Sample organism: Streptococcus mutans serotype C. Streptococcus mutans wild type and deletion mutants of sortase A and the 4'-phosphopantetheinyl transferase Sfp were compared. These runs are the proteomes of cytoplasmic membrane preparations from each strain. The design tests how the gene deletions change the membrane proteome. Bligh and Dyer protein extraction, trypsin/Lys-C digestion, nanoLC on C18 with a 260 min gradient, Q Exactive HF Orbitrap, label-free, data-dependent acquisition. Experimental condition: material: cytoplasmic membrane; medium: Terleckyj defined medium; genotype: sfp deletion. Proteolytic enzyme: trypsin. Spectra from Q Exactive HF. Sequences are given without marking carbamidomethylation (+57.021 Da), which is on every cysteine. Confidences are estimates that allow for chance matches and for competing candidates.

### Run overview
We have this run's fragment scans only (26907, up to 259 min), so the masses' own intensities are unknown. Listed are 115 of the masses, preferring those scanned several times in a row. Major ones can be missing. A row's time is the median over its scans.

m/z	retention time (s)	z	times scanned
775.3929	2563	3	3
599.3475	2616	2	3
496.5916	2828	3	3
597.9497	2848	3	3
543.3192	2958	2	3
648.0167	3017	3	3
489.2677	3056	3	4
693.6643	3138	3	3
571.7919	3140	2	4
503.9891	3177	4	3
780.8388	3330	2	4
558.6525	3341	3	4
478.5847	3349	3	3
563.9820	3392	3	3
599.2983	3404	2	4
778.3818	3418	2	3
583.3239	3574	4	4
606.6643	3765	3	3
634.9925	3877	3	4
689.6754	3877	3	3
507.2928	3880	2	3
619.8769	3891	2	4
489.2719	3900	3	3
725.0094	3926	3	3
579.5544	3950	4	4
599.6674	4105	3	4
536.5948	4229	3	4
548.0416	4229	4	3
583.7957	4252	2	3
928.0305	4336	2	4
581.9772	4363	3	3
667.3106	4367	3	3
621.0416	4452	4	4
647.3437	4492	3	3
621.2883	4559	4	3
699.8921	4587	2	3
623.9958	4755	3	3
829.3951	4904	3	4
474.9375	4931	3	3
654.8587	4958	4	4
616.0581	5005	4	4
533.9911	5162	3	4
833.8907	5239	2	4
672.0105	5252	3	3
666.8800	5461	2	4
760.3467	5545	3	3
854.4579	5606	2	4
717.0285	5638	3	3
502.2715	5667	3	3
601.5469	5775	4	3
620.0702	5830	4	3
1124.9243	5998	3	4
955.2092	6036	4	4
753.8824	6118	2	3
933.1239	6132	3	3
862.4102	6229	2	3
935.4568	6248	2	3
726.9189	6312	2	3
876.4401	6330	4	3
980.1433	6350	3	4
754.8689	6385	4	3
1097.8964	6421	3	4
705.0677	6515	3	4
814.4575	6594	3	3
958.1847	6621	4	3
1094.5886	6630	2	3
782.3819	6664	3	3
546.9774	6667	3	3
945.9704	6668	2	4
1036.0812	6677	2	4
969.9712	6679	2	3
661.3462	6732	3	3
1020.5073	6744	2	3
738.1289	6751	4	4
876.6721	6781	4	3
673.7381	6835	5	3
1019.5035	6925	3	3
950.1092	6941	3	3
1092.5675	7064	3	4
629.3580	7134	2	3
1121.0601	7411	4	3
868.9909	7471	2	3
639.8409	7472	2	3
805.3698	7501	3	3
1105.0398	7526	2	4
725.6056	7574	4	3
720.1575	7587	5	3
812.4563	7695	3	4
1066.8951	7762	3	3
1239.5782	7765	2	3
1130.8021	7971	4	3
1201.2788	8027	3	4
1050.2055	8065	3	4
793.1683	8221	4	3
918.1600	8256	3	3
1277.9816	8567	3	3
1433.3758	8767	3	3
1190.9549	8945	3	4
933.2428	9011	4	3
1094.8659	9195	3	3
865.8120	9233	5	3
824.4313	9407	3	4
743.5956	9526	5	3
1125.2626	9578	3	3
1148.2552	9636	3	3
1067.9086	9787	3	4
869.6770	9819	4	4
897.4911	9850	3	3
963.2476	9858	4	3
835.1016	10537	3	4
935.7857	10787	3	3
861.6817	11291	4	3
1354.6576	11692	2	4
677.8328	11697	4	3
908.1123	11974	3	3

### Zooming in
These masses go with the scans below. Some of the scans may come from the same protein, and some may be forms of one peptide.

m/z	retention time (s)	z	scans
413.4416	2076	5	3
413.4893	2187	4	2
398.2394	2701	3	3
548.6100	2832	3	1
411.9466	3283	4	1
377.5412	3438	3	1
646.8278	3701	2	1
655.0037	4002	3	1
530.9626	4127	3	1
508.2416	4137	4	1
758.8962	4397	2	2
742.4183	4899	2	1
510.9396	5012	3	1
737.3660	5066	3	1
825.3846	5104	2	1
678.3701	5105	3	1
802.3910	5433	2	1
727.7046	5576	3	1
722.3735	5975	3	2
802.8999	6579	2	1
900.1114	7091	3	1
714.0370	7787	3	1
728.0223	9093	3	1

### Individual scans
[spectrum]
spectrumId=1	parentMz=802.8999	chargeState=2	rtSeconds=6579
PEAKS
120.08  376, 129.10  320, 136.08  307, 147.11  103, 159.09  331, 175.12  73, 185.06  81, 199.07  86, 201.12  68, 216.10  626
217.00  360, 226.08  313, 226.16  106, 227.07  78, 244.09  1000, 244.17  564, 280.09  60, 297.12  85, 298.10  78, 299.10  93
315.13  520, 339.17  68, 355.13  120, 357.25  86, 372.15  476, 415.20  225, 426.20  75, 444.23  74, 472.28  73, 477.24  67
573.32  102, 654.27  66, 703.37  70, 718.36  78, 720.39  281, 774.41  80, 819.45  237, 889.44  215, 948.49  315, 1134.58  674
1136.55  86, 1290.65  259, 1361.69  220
Ion assignments: 147.11 y_1; 244.17 y_2; 357.25 y_3; 472.28 y_4; 573.32 y_5; 720.39 y_6; 819.45 y_7; 948.49 y_8; 1134.58 y_9; 1290.65 y_11; 1361.69 y_12; 244.09 b_2; 315.13 b_3; 372.15 b_4; 129.10 y_1-18; 226.16 y_2-18; 703.37 y_6-17; 226.08 b_2-18; 227.07 b_2-17; 297.12 b_3-18; 298.10 b_3-17; 355.13 b_4-17; 216.10 a_2; 415.20 internal VWE; 120.08 imm(F); 159.09 imm(W)
Call: NEAGVWEVFTDLPK, 99%
From: 1,4-alpha-glucan branching enzyme GlgB (glgB, Q8DT52)

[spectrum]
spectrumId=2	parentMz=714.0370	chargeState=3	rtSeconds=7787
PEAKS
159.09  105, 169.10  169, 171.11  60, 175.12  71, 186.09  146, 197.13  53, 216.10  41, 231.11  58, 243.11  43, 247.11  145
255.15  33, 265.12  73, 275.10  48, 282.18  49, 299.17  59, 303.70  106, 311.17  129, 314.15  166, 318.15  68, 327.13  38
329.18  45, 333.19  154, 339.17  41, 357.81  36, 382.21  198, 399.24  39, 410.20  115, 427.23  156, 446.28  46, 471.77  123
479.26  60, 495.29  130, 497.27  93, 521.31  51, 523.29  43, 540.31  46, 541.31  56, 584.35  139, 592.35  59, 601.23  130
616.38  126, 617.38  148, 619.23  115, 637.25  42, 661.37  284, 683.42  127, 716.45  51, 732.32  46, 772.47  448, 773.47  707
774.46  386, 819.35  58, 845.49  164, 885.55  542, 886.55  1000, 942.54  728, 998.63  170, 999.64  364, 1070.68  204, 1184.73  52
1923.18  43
Ion assignments: 333.19 y_2; 446.28 y_3; 661.37 y_6; 774.46 y_7; 845.49 y_8; 942.54 y_9; 471.77 y_9^2+; 637.25 b_5; 275.10 b_2-18; 619.23 b_5-18; 732.32 b_6-18; 819.35 b_7-18; 265.12 a_2; 216.10 internal GAS; 282.18 internal LPA; 497.27 internal PALGAS; 159.09 imm(W)
Call: EYENTLSFTLPALGASIWK, 90%
From: 1,4-alpha-glucan branching enzyme GlgB (glgB, Q8DT52)
Probably co-isolated: LGANAILGVSIAVAR/2 at m/z 712.93, with 171.11 b_2; 175.12 y_1; 427.23 b_5; 616.38 y_6; 772.47 y_8; 885.55 y_9

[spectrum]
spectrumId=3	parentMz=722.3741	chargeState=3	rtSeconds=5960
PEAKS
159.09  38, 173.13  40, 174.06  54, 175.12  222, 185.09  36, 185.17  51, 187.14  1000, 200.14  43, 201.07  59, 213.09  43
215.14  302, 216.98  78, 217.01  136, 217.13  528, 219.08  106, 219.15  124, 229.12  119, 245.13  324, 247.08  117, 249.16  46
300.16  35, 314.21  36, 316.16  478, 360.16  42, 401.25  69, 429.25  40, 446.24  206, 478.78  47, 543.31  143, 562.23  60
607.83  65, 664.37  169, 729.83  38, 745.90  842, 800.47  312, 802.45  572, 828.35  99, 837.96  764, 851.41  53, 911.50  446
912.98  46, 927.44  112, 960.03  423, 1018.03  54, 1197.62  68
Ion assignments: 175.12 y_1; 800.47 y_8; 478.78 y_9^2+; 543.31 y_10^2+; 607.83 y_11^2+; 664.37 y_12^2+; 745.90 y_13^2+; 802.45 y_14^2+; 837.96 y_15^2+; 911.50 y_16^2+; 960.03 y_17^2+; 247.08 b_2; 562.23 b_5; 1197.62 y_11-17; 219.08 a_2; 185.09 internal DP-28; 213.09 internal DP; 217.13 internal PF-28; 245.13 internal PF; 314.21 internal SLI; 316.16 internal PFA; 360.16 internal DPF; 429.25 internal PFAI
Call: MDPFAIYLEERPGTGSLIR, 99%
From: 1,4-alpha-glucan branching enzyme GlgB (glgB, Q8DT52)

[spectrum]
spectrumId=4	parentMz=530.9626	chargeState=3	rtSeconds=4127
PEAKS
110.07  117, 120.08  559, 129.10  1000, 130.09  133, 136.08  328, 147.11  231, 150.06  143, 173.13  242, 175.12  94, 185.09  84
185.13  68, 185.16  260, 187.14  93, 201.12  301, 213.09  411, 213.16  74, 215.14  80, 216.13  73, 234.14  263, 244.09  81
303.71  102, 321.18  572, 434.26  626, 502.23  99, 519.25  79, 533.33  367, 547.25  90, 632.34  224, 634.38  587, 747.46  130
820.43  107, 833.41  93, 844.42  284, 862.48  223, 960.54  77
Ion assignments: 147.11 y_1; 234.14 y_2; 321.18 y_3; 434.26 y_4; 533.33 y_5; 634.38 y_6; 747.46 y_7; 862.48 y_8; 632.34 b_5; 844.42 b_7; 129.10 y_1-18; 130.09 y_1-17; 216.13 y_2-18; 173.13 internal TV-28; 185.09 internal PD-28; 185.16 internal VL-28; 187.14 internal LT-28; 201.12 internal TV; 213.09 internal PD; 213.16 internal VL; 215.14 internal LT; 244.09 internal EN; 519.25 internal KENF; 120.08 imm(F)
Call: IKENFPDLTVLSSK, 99%
From: Cell shape-determining protein MreC (mreC, A0AAX1K1D3)

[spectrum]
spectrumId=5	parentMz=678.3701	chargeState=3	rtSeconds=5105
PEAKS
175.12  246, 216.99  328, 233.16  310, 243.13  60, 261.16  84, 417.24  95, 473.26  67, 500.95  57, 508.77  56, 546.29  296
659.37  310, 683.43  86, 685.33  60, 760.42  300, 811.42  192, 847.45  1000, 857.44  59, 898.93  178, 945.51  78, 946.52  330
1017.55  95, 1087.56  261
Ion assignments: 175.12 y_1; 417.24 y_3; 546.29 y_4; 659.37 y_5; 760.42 y_6; 847.45 y_7; 946.52 y_8; 1017.55 y_9; 261.16 b_2; 945.51 b_8; 473.26 b_8^2+; 508.77 b_9^2+; 1087.56 b_10; 233.16 a_2; 243.13 internal EL
Call: FIQKELADAAVSTIEIER, 99%
From: Small ribosomal subunit protein uS3 (rpsC, P59186)

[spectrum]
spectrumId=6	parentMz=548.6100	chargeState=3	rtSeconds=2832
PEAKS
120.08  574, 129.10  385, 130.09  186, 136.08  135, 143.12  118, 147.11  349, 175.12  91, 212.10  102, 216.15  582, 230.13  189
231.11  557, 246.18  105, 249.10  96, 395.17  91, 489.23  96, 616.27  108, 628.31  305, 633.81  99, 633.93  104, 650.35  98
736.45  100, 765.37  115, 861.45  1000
Ion assignments: 147.11 y_1; 246.18 y_2; 650.35 y_5; 861.45 y_7; 628.31 y_10^2+; 129.10 y_1-18; 130.09 y_1-17; 765.37 b_6-18; 489.23 b_8-17^2+; 212.10 internal PN; 395.17 internal EQH; 616.27 internal PNFEQ; 120.08 imm(F)
Call: QFLEQHPNFEQVK, 90%
From: 16S rRNA (cytosine(967)-C(5))-methyltransferase (rsmB, A0AAX1K0Y0)

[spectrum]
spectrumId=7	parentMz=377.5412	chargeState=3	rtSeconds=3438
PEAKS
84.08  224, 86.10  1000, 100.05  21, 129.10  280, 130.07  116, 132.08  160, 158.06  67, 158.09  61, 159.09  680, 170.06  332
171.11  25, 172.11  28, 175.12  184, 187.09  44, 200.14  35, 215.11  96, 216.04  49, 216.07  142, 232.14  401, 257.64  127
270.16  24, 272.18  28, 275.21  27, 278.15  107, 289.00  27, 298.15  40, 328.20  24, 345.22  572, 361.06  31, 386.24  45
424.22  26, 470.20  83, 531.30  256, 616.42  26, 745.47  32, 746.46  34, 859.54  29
Ion assignments: 175.12 y_1; 232.14 y_2; 345.22 y_3; 531.30 y_4; 158.09 b_2^2+; 215.11 y_2-17; 328.20 y_3-17; 257.64 y_4-17^2+; 298.15 b_2-17; 470.20 b_4-17; 171.11 internal GL; 84.08 imm(K-17); 86.10 imm(L/I); 159.09 imm(W)
Call: WKDGLWLGR, 99%
From: 1,4-alpha-glucan branching enzyme GlgB (glgB, Q8DT52)

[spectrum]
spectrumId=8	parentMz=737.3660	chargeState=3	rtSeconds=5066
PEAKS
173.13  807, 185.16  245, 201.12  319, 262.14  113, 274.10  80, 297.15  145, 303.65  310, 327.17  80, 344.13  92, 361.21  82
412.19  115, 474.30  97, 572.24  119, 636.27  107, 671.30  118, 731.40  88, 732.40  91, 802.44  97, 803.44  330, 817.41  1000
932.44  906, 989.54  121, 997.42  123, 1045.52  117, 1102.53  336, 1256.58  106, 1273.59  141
Ion assignments: 731.40 y_6; 1045.52 y_9; 201.12 b_2; 173.13 a_2; 732.40 y_6 M+1
Call: LSVEDGFATMIQADPNPYLK as its M+1 isotope, 60%; or other, 40%
From: HicB-like antitoxin of toxin-antitoxin system domain-containing protein (A0A0H5AQZ7), if the peptide is right

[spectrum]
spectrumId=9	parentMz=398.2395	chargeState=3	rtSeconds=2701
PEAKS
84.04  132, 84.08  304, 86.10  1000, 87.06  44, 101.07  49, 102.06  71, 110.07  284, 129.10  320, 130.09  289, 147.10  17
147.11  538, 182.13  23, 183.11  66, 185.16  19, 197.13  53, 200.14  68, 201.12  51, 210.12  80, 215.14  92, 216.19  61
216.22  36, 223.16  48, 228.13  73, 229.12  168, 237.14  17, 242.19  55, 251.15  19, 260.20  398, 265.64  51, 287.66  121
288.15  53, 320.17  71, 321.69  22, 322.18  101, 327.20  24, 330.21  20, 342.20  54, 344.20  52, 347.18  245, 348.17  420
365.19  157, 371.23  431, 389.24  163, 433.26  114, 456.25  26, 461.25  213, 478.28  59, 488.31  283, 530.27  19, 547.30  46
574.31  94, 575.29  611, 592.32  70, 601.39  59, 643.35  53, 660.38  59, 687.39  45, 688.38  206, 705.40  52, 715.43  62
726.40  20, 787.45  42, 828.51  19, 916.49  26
Ion assignments: 147.11 y_1; 260.20 y_2; 389.24 y_3; 488.31 y_4; 601.39 y_5; 715.43 y_6; 828.51 y_7; 228.13 b_2; 365.19 b_3; 478.28 b_4; 592.32 b_5; 705.40 b_6; 129.10 y_1-18; 130.09 y_1-17; 242.19 y_2-18; 371.23 y_3-18; 210.12 b_2-18; 347.18 b_3-18; 348.17 b_3-17; 461.25 b_4-17; 574.31 b_5-18; 575.29 b_5-17; 287.66 b_5-18^2+; 288.15 b_5-17^2+; 687.39 b_6-18; 688.38 b_6-17; 344.20 b_6-18^2+; 787.45 b_7-17; 916.49 b_8-17; 101.07 a_1; 200.14 a_2; 201.12 internal VE-28; 223.16 internal HI-28; 229.12 internal VE; 237.14 internal VH; 251.15 internal HI; 327.20 internal NIV; 342.20 internal IVE; 456.25 internal NIVE; 84.04 imm(E-18); 84.08 imm(K-17); 86.10 imm(L/I); 87.06 imm(N); 102.06 imm(E); 110.07 imm(H)
Call: QVHINIVEIK, 99%
From: Small ribosomal subunit protein uS3 (rpsC, P59186)

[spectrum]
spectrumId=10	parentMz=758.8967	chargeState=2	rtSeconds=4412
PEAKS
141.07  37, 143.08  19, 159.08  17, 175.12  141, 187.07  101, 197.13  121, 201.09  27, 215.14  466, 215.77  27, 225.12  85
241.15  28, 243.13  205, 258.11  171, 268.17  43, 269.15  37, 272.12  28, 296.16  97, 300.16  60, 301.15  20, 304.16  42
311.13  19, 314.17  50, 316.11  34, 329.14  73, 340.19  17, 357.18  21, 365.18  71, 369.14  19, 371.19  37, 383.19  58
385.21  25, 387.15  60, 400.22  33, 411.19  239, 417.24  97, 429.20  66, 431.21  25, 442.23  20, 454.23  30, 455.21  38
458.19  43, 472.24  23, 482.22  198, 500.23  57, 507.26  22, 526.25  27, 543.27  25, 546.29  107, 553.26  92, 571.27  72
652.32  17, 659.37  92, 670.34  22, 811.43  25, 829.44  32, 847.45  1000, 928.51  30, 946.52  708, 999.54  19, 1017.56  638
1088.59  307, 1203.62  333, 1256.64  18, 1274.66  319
Compared with scan 5, this peptide measures about 516.31 Da lighter. Shared peaks include scan 5's y_1, y_3, y_4, y_5, y_7, y_8 and y_9. Moved by the same mass: scan 5's b_8 to 429.20 (b_4 here).
Ion assignments: 175.12 y_1; 304.16 y_2; 417.24 y_3; 546.29 y_4; 659.37 y_5; 847.45 y_7; 946.52 y_8; 1017.56 y_9; 1088.59 y_10; 1203.62 y_11; 1274.66 y_12; 243.13 b_2; 314.17 b_3; 429.20 b_4; 500.23 b_5; 571.27 b_6; 670.34 b_7; 400.22 y_3-17; 829.44 y_7-18; 928.51 y_8-18; 999.54 y_9-18; 1256.64 y_12-18; 225.12 b_2-18; 296.16 b_3-18; 411.19 b_4-18; 482.22 b_5-18; 553.26 b_6-18; 215.14 a_2; 472.24 a_5; 543.27 a_6; 143.08 internal AA; 159.08 internal AD-28; 187.07 internal AD; 258.11 internal ADA; 300.16 internal LAD; 329.14 internal ADAA; 357.18 internal DAAV; 371.19 internal LADA; 431.21 internal STIE
Call: ELADAAVSTIEIER, 99%
From: Small ribosomal subunit protein uS3 (rpsC, P59186)

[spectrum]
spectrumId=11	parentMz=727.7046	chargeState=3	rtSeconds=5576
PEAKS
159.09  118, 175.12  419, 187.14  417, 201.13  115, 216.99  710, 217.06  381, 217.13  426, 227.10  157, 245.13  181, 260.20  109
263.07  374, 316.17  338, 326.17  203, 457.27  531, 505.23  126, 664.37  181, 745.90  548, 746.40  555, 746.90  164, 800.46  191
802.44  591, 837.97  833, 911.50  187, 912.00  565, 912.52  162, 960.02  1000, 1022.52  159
Against scan 3, the neutral mass is about 15.99 Da heavier. Shared peaks include scan 3's y_1, y_8, y_12^2+, y_13^2+, y_14^2+, y_16^2+ and y_17^2+. Shifted by that mass: that scan's b_2 to 263.07.
Ion assignments: 175.12 y_1; 800.46 y_8; 664.37 y_12^2+; 745.90 y_13^2+; 802.44 y_14^2+; 911.50 y_16^2+; 960.02 y_17^2+; 263.07 b_2; 201.13 internal SL; 217.13 internal PF-28; 245.13 internal PF; 316.17 internal PFA; 746.40 y_13^2+ M+1
Call: M[Oxidation]DPFAIYLEERPGTGSLIR, 90%
From: 1,4-alpha-glucan branching enzyme GlgB (glgB, Q8DT52)

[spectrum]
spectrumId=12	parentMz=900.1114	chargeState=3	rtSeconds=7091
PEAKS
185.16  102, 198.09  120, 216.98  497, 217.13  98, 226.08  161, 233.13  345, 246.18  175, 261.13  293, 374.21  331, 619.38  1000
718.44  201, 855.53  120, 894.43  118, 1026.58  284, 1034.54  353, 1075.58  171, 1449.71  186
Ion assignments: 246.18 y_2; 619.38 y_5; 718.44 y_6; 1075.58 y_9; 1034.54 y_17^2+; 226.08 b_2-17; 894.43 precursor-17^3+
Call: QNEDGSPYSFEQLKDELVPYLVK, 60%; or other, 40%
From: 1,4-alpha-glucan branching enzyme GlgB (glgB, Q8DT52), if the peptide is right

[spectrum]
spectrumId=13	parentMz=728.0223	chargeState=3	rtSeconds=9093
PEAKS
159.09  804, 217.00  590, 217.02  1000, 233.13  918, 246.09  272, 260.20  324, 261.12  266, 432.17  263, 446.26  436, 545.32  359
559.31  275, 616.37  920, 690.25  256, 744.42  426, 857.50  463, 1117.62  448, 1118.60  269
Ion assignments: 260.20 y_2; 446.26 y_4; 545.32 y_5; 616.37 y_6; 744.42 y_7; 857.50 y_8; 1117.62 y_10; 559.31 y_10^2+; 246.09 b_2; 432.17 b_3; 690.25 b_5; 233.13 internal PY-28; 261.12 internal PY; 159.09 imm(W)
Call: MNWEEFLDPYIQAVGELK, 99%
From: GTP pyrophosphokinase family protein (IGS65_003010, A0AAX1K4L0)

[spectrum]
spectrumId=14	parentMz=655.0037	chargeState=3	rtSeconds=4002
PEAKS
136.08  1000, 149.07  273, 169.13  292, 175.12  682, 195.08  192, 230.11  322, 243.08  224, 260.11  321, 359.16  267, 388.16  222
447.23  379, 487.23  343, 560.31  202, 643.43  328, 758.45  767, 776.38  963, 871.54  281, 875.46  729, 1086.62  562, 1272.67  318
Ion assignments: 175.12 y_1; 447.23 y_4; 560.31 y_5; 776.38 y_7; 875.46 y_8; 388.16 b_3; 487.23 b_4; 136.08 imm(Y)
Call: SYHVIVEYPVDTISGQR, 90%
From: GTP pyrophosphokinase family protein (IGS65_003010, A0AAX1K4L0)
Probably co-isolated: MQTQEAWSQIDVQLKR/3 at m/z 654.33, with 260.11 b_2; 643.43 y_5; 758.45 y_6; 871.54 y_7; 1086.62 y_9

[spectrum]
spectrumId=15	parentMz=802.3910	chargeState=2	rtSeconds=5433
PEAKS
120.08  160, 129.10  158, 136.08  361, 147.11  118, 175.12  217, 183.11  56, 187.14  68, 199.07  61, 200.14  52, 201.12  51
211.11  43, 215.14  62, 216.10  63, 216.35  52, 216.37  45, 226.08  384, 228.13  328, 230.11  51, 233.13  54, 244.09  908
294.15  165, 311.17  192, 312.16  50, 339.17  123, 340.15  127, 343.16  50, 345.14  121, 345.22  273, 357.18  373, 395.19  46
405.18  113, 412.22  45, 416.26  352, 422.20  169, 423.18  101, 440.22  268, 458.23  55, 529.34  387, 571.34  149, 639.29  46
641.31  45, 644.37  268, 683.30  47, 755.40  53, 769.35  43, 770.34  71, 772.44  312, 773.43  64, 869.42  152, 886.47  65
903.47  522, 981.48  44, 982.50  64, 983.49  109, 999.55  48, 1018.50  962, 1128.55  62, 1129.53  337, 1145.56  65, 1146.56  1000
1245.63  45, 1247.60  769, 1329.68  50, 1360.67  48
Ion assignments: 175.12 y_1; 345.22 y_3; 416.26 y_4; 529.34 y_5; 644.37 y_6; 772.44 y_7; 903.47 y_8; 1018.50 y_9; 1146.56 y_10; 1247.60 y_11; 1360.67 y_12; 244.09 b_2; 357.18 b_3; 458.23 b_4; 755.40 y_7-17; 1128.55 y_10-18; 1129.53 y_10-17; 226.08 b_2-18; 339.17 b_3-18; 340.15 b_3-17; 440.22 b_4-18; 683.30 b_6-18; 216.10 a_2; 187.14 internal LT-28; 200.14 internal NL-28; 215.14 internal LT; 228.13 internal NL; 230.11 internal TQ; 345.14 internal TQD
Call: ENLTQDMQDIAGLR, 99%
From: GTP pyrophosphokinase family protein (IGS65_003010, A0AAX1K4L0)

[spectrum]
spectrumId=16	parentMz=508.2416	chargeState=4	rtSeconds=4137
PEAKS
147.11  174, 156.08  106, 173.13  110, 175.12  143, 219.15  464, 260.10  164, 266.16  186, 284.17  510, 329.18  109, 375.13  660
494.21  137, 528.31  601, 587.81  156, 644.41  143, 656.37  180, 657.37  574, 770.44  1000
Ion assignments: 147.11 y_1; 284.17 y_2; 260.10 b_2; 375.13 b_3; 266.16 y_2-18; 587.81 y_9-18^2+; 329.18 internal SQL
Call: MQDFTSQLNQFYKDHK, 90%
From: 1,4-alpha-glucan branching enzyme GlgB (glgB, Q8DT52)

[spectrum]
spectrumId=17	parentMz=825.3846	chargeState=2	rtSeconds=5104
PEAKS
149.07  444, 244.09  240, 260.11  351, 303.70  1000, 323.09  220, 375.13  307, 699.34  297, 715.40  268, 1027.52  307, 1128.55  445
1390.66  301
Ion assignments: 699.34 y_5; 1027.52 y_8; 1128.55 y_9; 1390.66 y_11; 260.11 b_2; 375.13 b_3; 244.09 internal QD
Call: MQDFTSQLNQFYK, 90%
From: 1,4-alpha-glucan branching enzyme GlgB (glgB, Q8DT52)

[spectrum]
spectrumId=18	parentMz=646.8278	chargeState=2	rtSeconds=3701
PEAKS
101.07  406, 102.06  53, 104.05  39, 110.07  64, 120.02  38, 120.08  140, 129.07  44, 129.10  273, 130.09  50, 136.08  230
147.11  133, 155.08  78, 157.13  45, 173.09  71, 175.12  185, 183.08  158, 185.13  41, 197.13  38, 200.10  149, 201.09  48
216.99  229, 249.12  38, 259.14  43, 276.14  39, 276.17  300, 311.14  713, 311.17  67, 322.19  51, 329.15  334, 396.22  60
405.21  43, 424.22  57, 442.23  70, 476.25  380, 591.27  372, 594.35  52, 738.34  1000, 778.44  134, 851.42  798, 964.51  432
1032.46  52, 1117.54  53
Ion assignments: 175.12 y_1; 276.17 y_2; 405.21 y_3; 476.25 y_4; 591.27 y_5; 738.34 y_6; 851.42 y_7; 964.51 y_8; 201.09 b_2; 329.15 b_3; 442.23 b_4; 259.14 y_2-17; 183.08 b_2-18; 311.14 b_3-18; 424.22 b_4-18; 102.06 a_1; 173.09 a_2; 200.10 internal AQ; 101.07 imm(Q); 120.08 imm(F)
Call: EAQLLFDAETR, 99%
From: GTP pyrophosphokinase family protein (IGS65_003010, A0AAX1K4L0)

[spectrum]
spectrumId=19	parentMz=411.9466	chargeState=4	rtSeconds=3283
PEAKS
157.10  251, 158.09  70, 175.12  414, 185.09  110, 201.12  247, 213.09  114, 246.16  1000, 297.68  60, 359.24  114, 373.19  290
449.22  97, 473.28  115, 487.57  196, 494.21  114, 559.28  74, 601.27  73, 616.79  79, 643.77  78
Ion assignments: 175.12 y_1; 246.16 y_2; 359.24 y_3; 473.28 y_4; 559.28 y_10^2+; 373.19 y_10^3+; 616.79 y_11^2+; 449.22 y_12^3+; 487.57 y_13^3+; 185.09 b_2; 643.77 b_12^2+; 158.09 y_1-17; 157.10 a_2; 213.09 internal PD
Call: SPDLDAHLVGENIAR with a calcium ion in place of two protons (+37.947 Da); the site is not settled, 90%
From: Small ribosomal subunit protein uS3 (rpsC, P59186)

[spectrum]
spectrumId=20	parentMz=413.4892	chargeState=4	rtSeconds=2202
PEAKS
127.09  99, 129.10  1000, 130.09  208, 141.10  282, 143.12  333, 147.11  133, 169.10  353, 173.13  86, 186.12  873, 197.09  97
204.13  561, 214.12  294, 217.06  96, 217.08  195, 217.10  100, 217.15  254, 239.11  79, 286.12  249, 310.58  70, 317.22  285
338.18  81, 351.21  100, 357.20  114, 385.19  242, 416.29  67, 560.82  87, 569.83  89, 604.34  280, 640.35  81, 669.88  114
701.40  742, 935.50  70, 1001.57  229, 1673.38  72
Ion assignments: 147.11 y_1; 204.13 y_2; 317.22 y_3; 416.29 y_4; 604.34 y_6; 701.40 y_7; 351.21 y_7^2+; 1001.57 y_10; 569.83 y_11^2+; 669.88 y_13^2+; 214.12 b_2; 129.10 y_1-18; 130.09 y_1-17; 560.82 y_11-18^2+; 197.09 b_2-17; 186.12 a_2; 239.11 internal HT; 286.12 internal PGM; 338.18 internal SLH; 385.19 internal PGMV
Call: VNVSLHTAKPGMVIGK, 99%
From: Small ribosomal subunit protein uS3 (rpsC, P59186)

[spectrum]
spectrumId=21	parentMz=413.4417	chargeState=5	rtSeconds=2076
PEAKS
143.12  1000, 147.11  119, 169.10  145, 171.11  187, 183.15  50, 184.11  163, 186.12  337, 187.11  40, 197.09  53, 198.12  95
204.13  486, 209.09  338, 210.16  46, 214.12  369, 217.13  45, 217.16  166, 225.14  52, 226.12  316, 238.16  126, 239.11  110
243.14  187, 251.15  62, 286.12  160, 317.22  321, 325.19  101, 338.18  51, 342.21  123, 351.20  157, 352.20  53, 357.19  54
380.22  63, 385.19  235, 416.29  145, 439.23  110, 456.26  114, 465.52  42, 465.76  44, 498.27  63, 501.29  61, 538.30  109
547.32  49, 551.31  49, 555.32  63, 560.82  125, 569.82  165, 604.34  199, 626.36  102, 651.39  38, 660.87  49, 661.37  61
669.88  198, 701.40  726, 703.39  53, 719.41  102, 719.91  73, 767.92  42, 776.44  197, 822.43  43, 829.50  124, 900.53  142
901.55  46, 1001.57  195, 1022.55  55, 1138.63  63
Against scan 20, this peptide measures about 412.24 Da heavier. The peaks in common include scan 20's y_3, y_4, y_6, y_7, y_7^2+, y_10, y_11^2+ and y_13^2+. Shifted by that mass: scan 20's b_2 to 626.36 (b_6 here).
Ion assignments: 147.11 y_1; 204.13 y_2; 317.22 y_3; 416.29 y_4; 547.32 y_5; 604.34 y_6; 701.40 y_7; 351.20 y_7^2+; 829.50 y_8; 900.53 y_9; 1001.57 y_10; 501.29 y_10^2+; 1138.63 y_11; 569.82 y_11^2+; 380.22 y_11^3+; 669.88 y_13^2+; 719.41 y_14^2+; 776.44 y_15^2+; 171.11 b_2; 626.36 b_6; 186.12 y_2-18; 187.11 y_2-17; 560.82 y_11-18^2+; 660.87 y_13-18^2+; 661.37 y_13-17^2+; 767.92 y_15-17^2+; 198.12 b_4-18^2+; 143.12 a_2; 214.12 internal VN; 239.11 internal HT; 243.14 internal NK; 251.15 internal LH; 286.12 internal PGM; 338.18 internal SLH; 342.21 internal VNK; 352.20 internal LHT; 385.19 internal PGMV; 439.23 internal SLHT; 456.26 internal NKVN; 498.27 internal PGMVI
Call: AVNKVNVSLHTAKPGMVIGK, 99%
From: Small ribosomal subunit protein uS3 (rpsC, P59186)

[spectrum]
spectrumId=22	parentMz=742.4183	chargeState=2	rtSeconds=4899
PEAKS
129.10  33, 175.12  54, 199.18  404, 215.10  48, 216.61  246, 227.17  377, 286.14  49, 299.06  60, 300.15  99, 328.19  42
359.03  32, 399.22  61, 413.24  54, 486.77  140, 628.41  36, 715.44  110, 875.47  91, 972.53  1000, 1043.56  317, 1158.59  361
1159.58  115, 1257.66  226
Ion assignments: 175.12 y_1; 628.41 y_6; 715.44 y_7; 875.47 y_8; 972.53 y_9; 486.77 y_9^2+; 1043.56 y_10; 1158.59 y_11; 1257.66 y_12; 227.17 b_2; 199.18 a_2; 215.10 internal VD; 286.14 internal VDA; 328.19 internal LVD; 399.22 internal LVDA
Call: ILVDAPCSGIGLIR, 99%
From: 16S rRNA (cytosine(967)-C(5))-methyltransferase (rsmB, A0AAX1K0Y0)

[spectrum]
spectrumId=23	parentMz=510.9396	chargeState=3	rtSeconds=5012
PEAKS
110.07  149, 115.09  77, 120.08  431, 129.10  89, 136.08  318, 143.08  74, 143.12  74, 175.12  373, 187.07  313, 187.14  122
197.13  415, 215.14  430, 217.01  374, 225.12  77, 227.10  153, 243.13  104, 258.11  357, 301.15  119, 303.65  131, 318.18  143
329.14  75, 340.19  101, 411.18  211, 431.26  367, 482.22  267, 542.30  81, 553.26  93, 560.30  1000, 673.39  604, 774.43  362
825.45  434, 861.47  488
Relative to scan 10, the neutral mass is about 14.02 Da heavier. Shared peaks include that scan's b_2 and y_1. Shifted by that mass: that scan's y_2 to 318.18, y_3 to 431.26, y_4 to 560.30, y_5 to 673.39, y_7 to 861.47.
Ion assignments: 175.12 y_1; 318.18 y_2; 431.26 y_3; 560.30 y_4; 673.39 y_5; 774.43 y_6; 861.47 y_7; 243.13 b_2; 301.15 y_2-17; 542.30 y_4-18; 225.12 b_2-18; 411.18 b_4-18; 482.22 b_5-18; 553.26 b_6-18; 215.14 a_2; 115.09 internal AA-28; 143.08 internal AA; 187.07 internal AD; 258.11 internal ADA; 329.14 internal ADAA
Call: ELADAAVSTIEIE[Methyl]R, 90%
From: Small ribosomal subunit protein uS3 (rpsC, P59186)

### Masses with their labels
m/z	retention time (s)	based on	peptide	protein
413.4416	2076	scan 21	AVNKVNVSLHTAKPGMVIGK	rpsC
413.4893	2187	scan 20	VNVSLHTAKPGMVIGK	rpsC
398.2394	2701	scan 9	QVHINIVEIK	rpsC
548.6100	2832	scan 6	QFLEQHPNFEQVK	rsmB
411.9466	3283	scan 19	SPDLDAHLVGENIAR and a calcium ion in place of two protons (+37.947 Da), position not fixed by the fragments	rpsC
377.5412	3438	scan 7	WKDGLWLGR	glgB
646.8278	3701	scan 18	EAQLLFDAETR	GTP pyrophosphokinase family protein (A0AAX1K4L0)
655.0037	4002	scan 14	SYHVIVEYPVDTISGQR	GTP pyrophosphokinase family protein (A0AAX1K4L0)
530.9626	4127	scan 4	IKENFPDLTVLSSK	mreC
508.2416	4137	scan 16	MQDFTSQLNQFYKDHK	glgB
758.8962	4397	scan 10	ELADAAVSTIEIER	rpsC
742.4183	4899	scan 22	ILVDAPCSGIGLIR	rsmB
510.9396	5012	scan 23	ELADAAVSTIEIE[Methyl]R	rpsC
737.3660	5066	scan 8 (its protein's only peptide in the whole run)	LSVEDGFATMIQADPNPYLK as its M+1 isotope (uncertain)	HicB-like antitoxin of toxin-antitoxin system domain-containing protein (A0A0H5AQZ7), if the peptide is right (rests on one peptide)
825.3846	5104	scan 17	MQDFTSQLNQFYK	glgB
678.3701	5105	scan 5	FIQKELADAAVSTIEIER	rpsC
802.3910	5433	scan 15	ENLTQDMQDIAGLR	GTP pyrophosphokinase family protein (A0AAX1K4L0)
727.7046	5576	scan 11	M[Oxidation]DPFAIYLEERPGTGSLIR	glgB
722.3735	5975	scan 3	MDPFAIYLEERPGTGSLIR	glgB
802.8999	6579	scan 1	NEAGVWEVFTDLPK	glgB
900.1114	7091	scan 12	QNEDGSPYSFEQLKDELVPYLVK (uncertain)	glgB, if the peptide is right
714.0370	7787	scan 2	EYENTLSFTLPALGASIWK	glgB
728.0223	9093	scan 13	MNWEEFLDPYIQAVGELK	GTP pyrophosphokinase family protein (A0AAX1K4L0)

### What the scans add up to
- Scans 1, 2, 3, 7, 11, 16 and 17: 6 peptides of 1,4-alpha-glucan branching enzyme GlgB (glgB, Q8DT52). These scans cover residues 66-79, 99-117, 124-132, 496-511 and 603-621 of its 628 residues. Scan 12 may belong here too.
- Scans 5, 9, 10, 19, 20, 21 and 23: 6 peptides of Small ribosomal subunit protein uS3 (rpsC, P59186). These scans cover residues 41-78 and 97-121 of its 217 residues.
- Scans 6 and 22: 2 peptides of 16S rRNA (cytosine(967)-C(5))-methyltransferase (rsmB, A0AAX1K0Y0). These scans cover residues 324-337 and 393-405 of its 440 residues.
- Scans 13, 14, 15 and 18: 4 peptides of GTP pyrophosphokinase family protein (IGS65_003010, A0AAX1K4L0). These scans cover residues 1-18, 62-75, 116-132 and 194-204 of its 221 residues.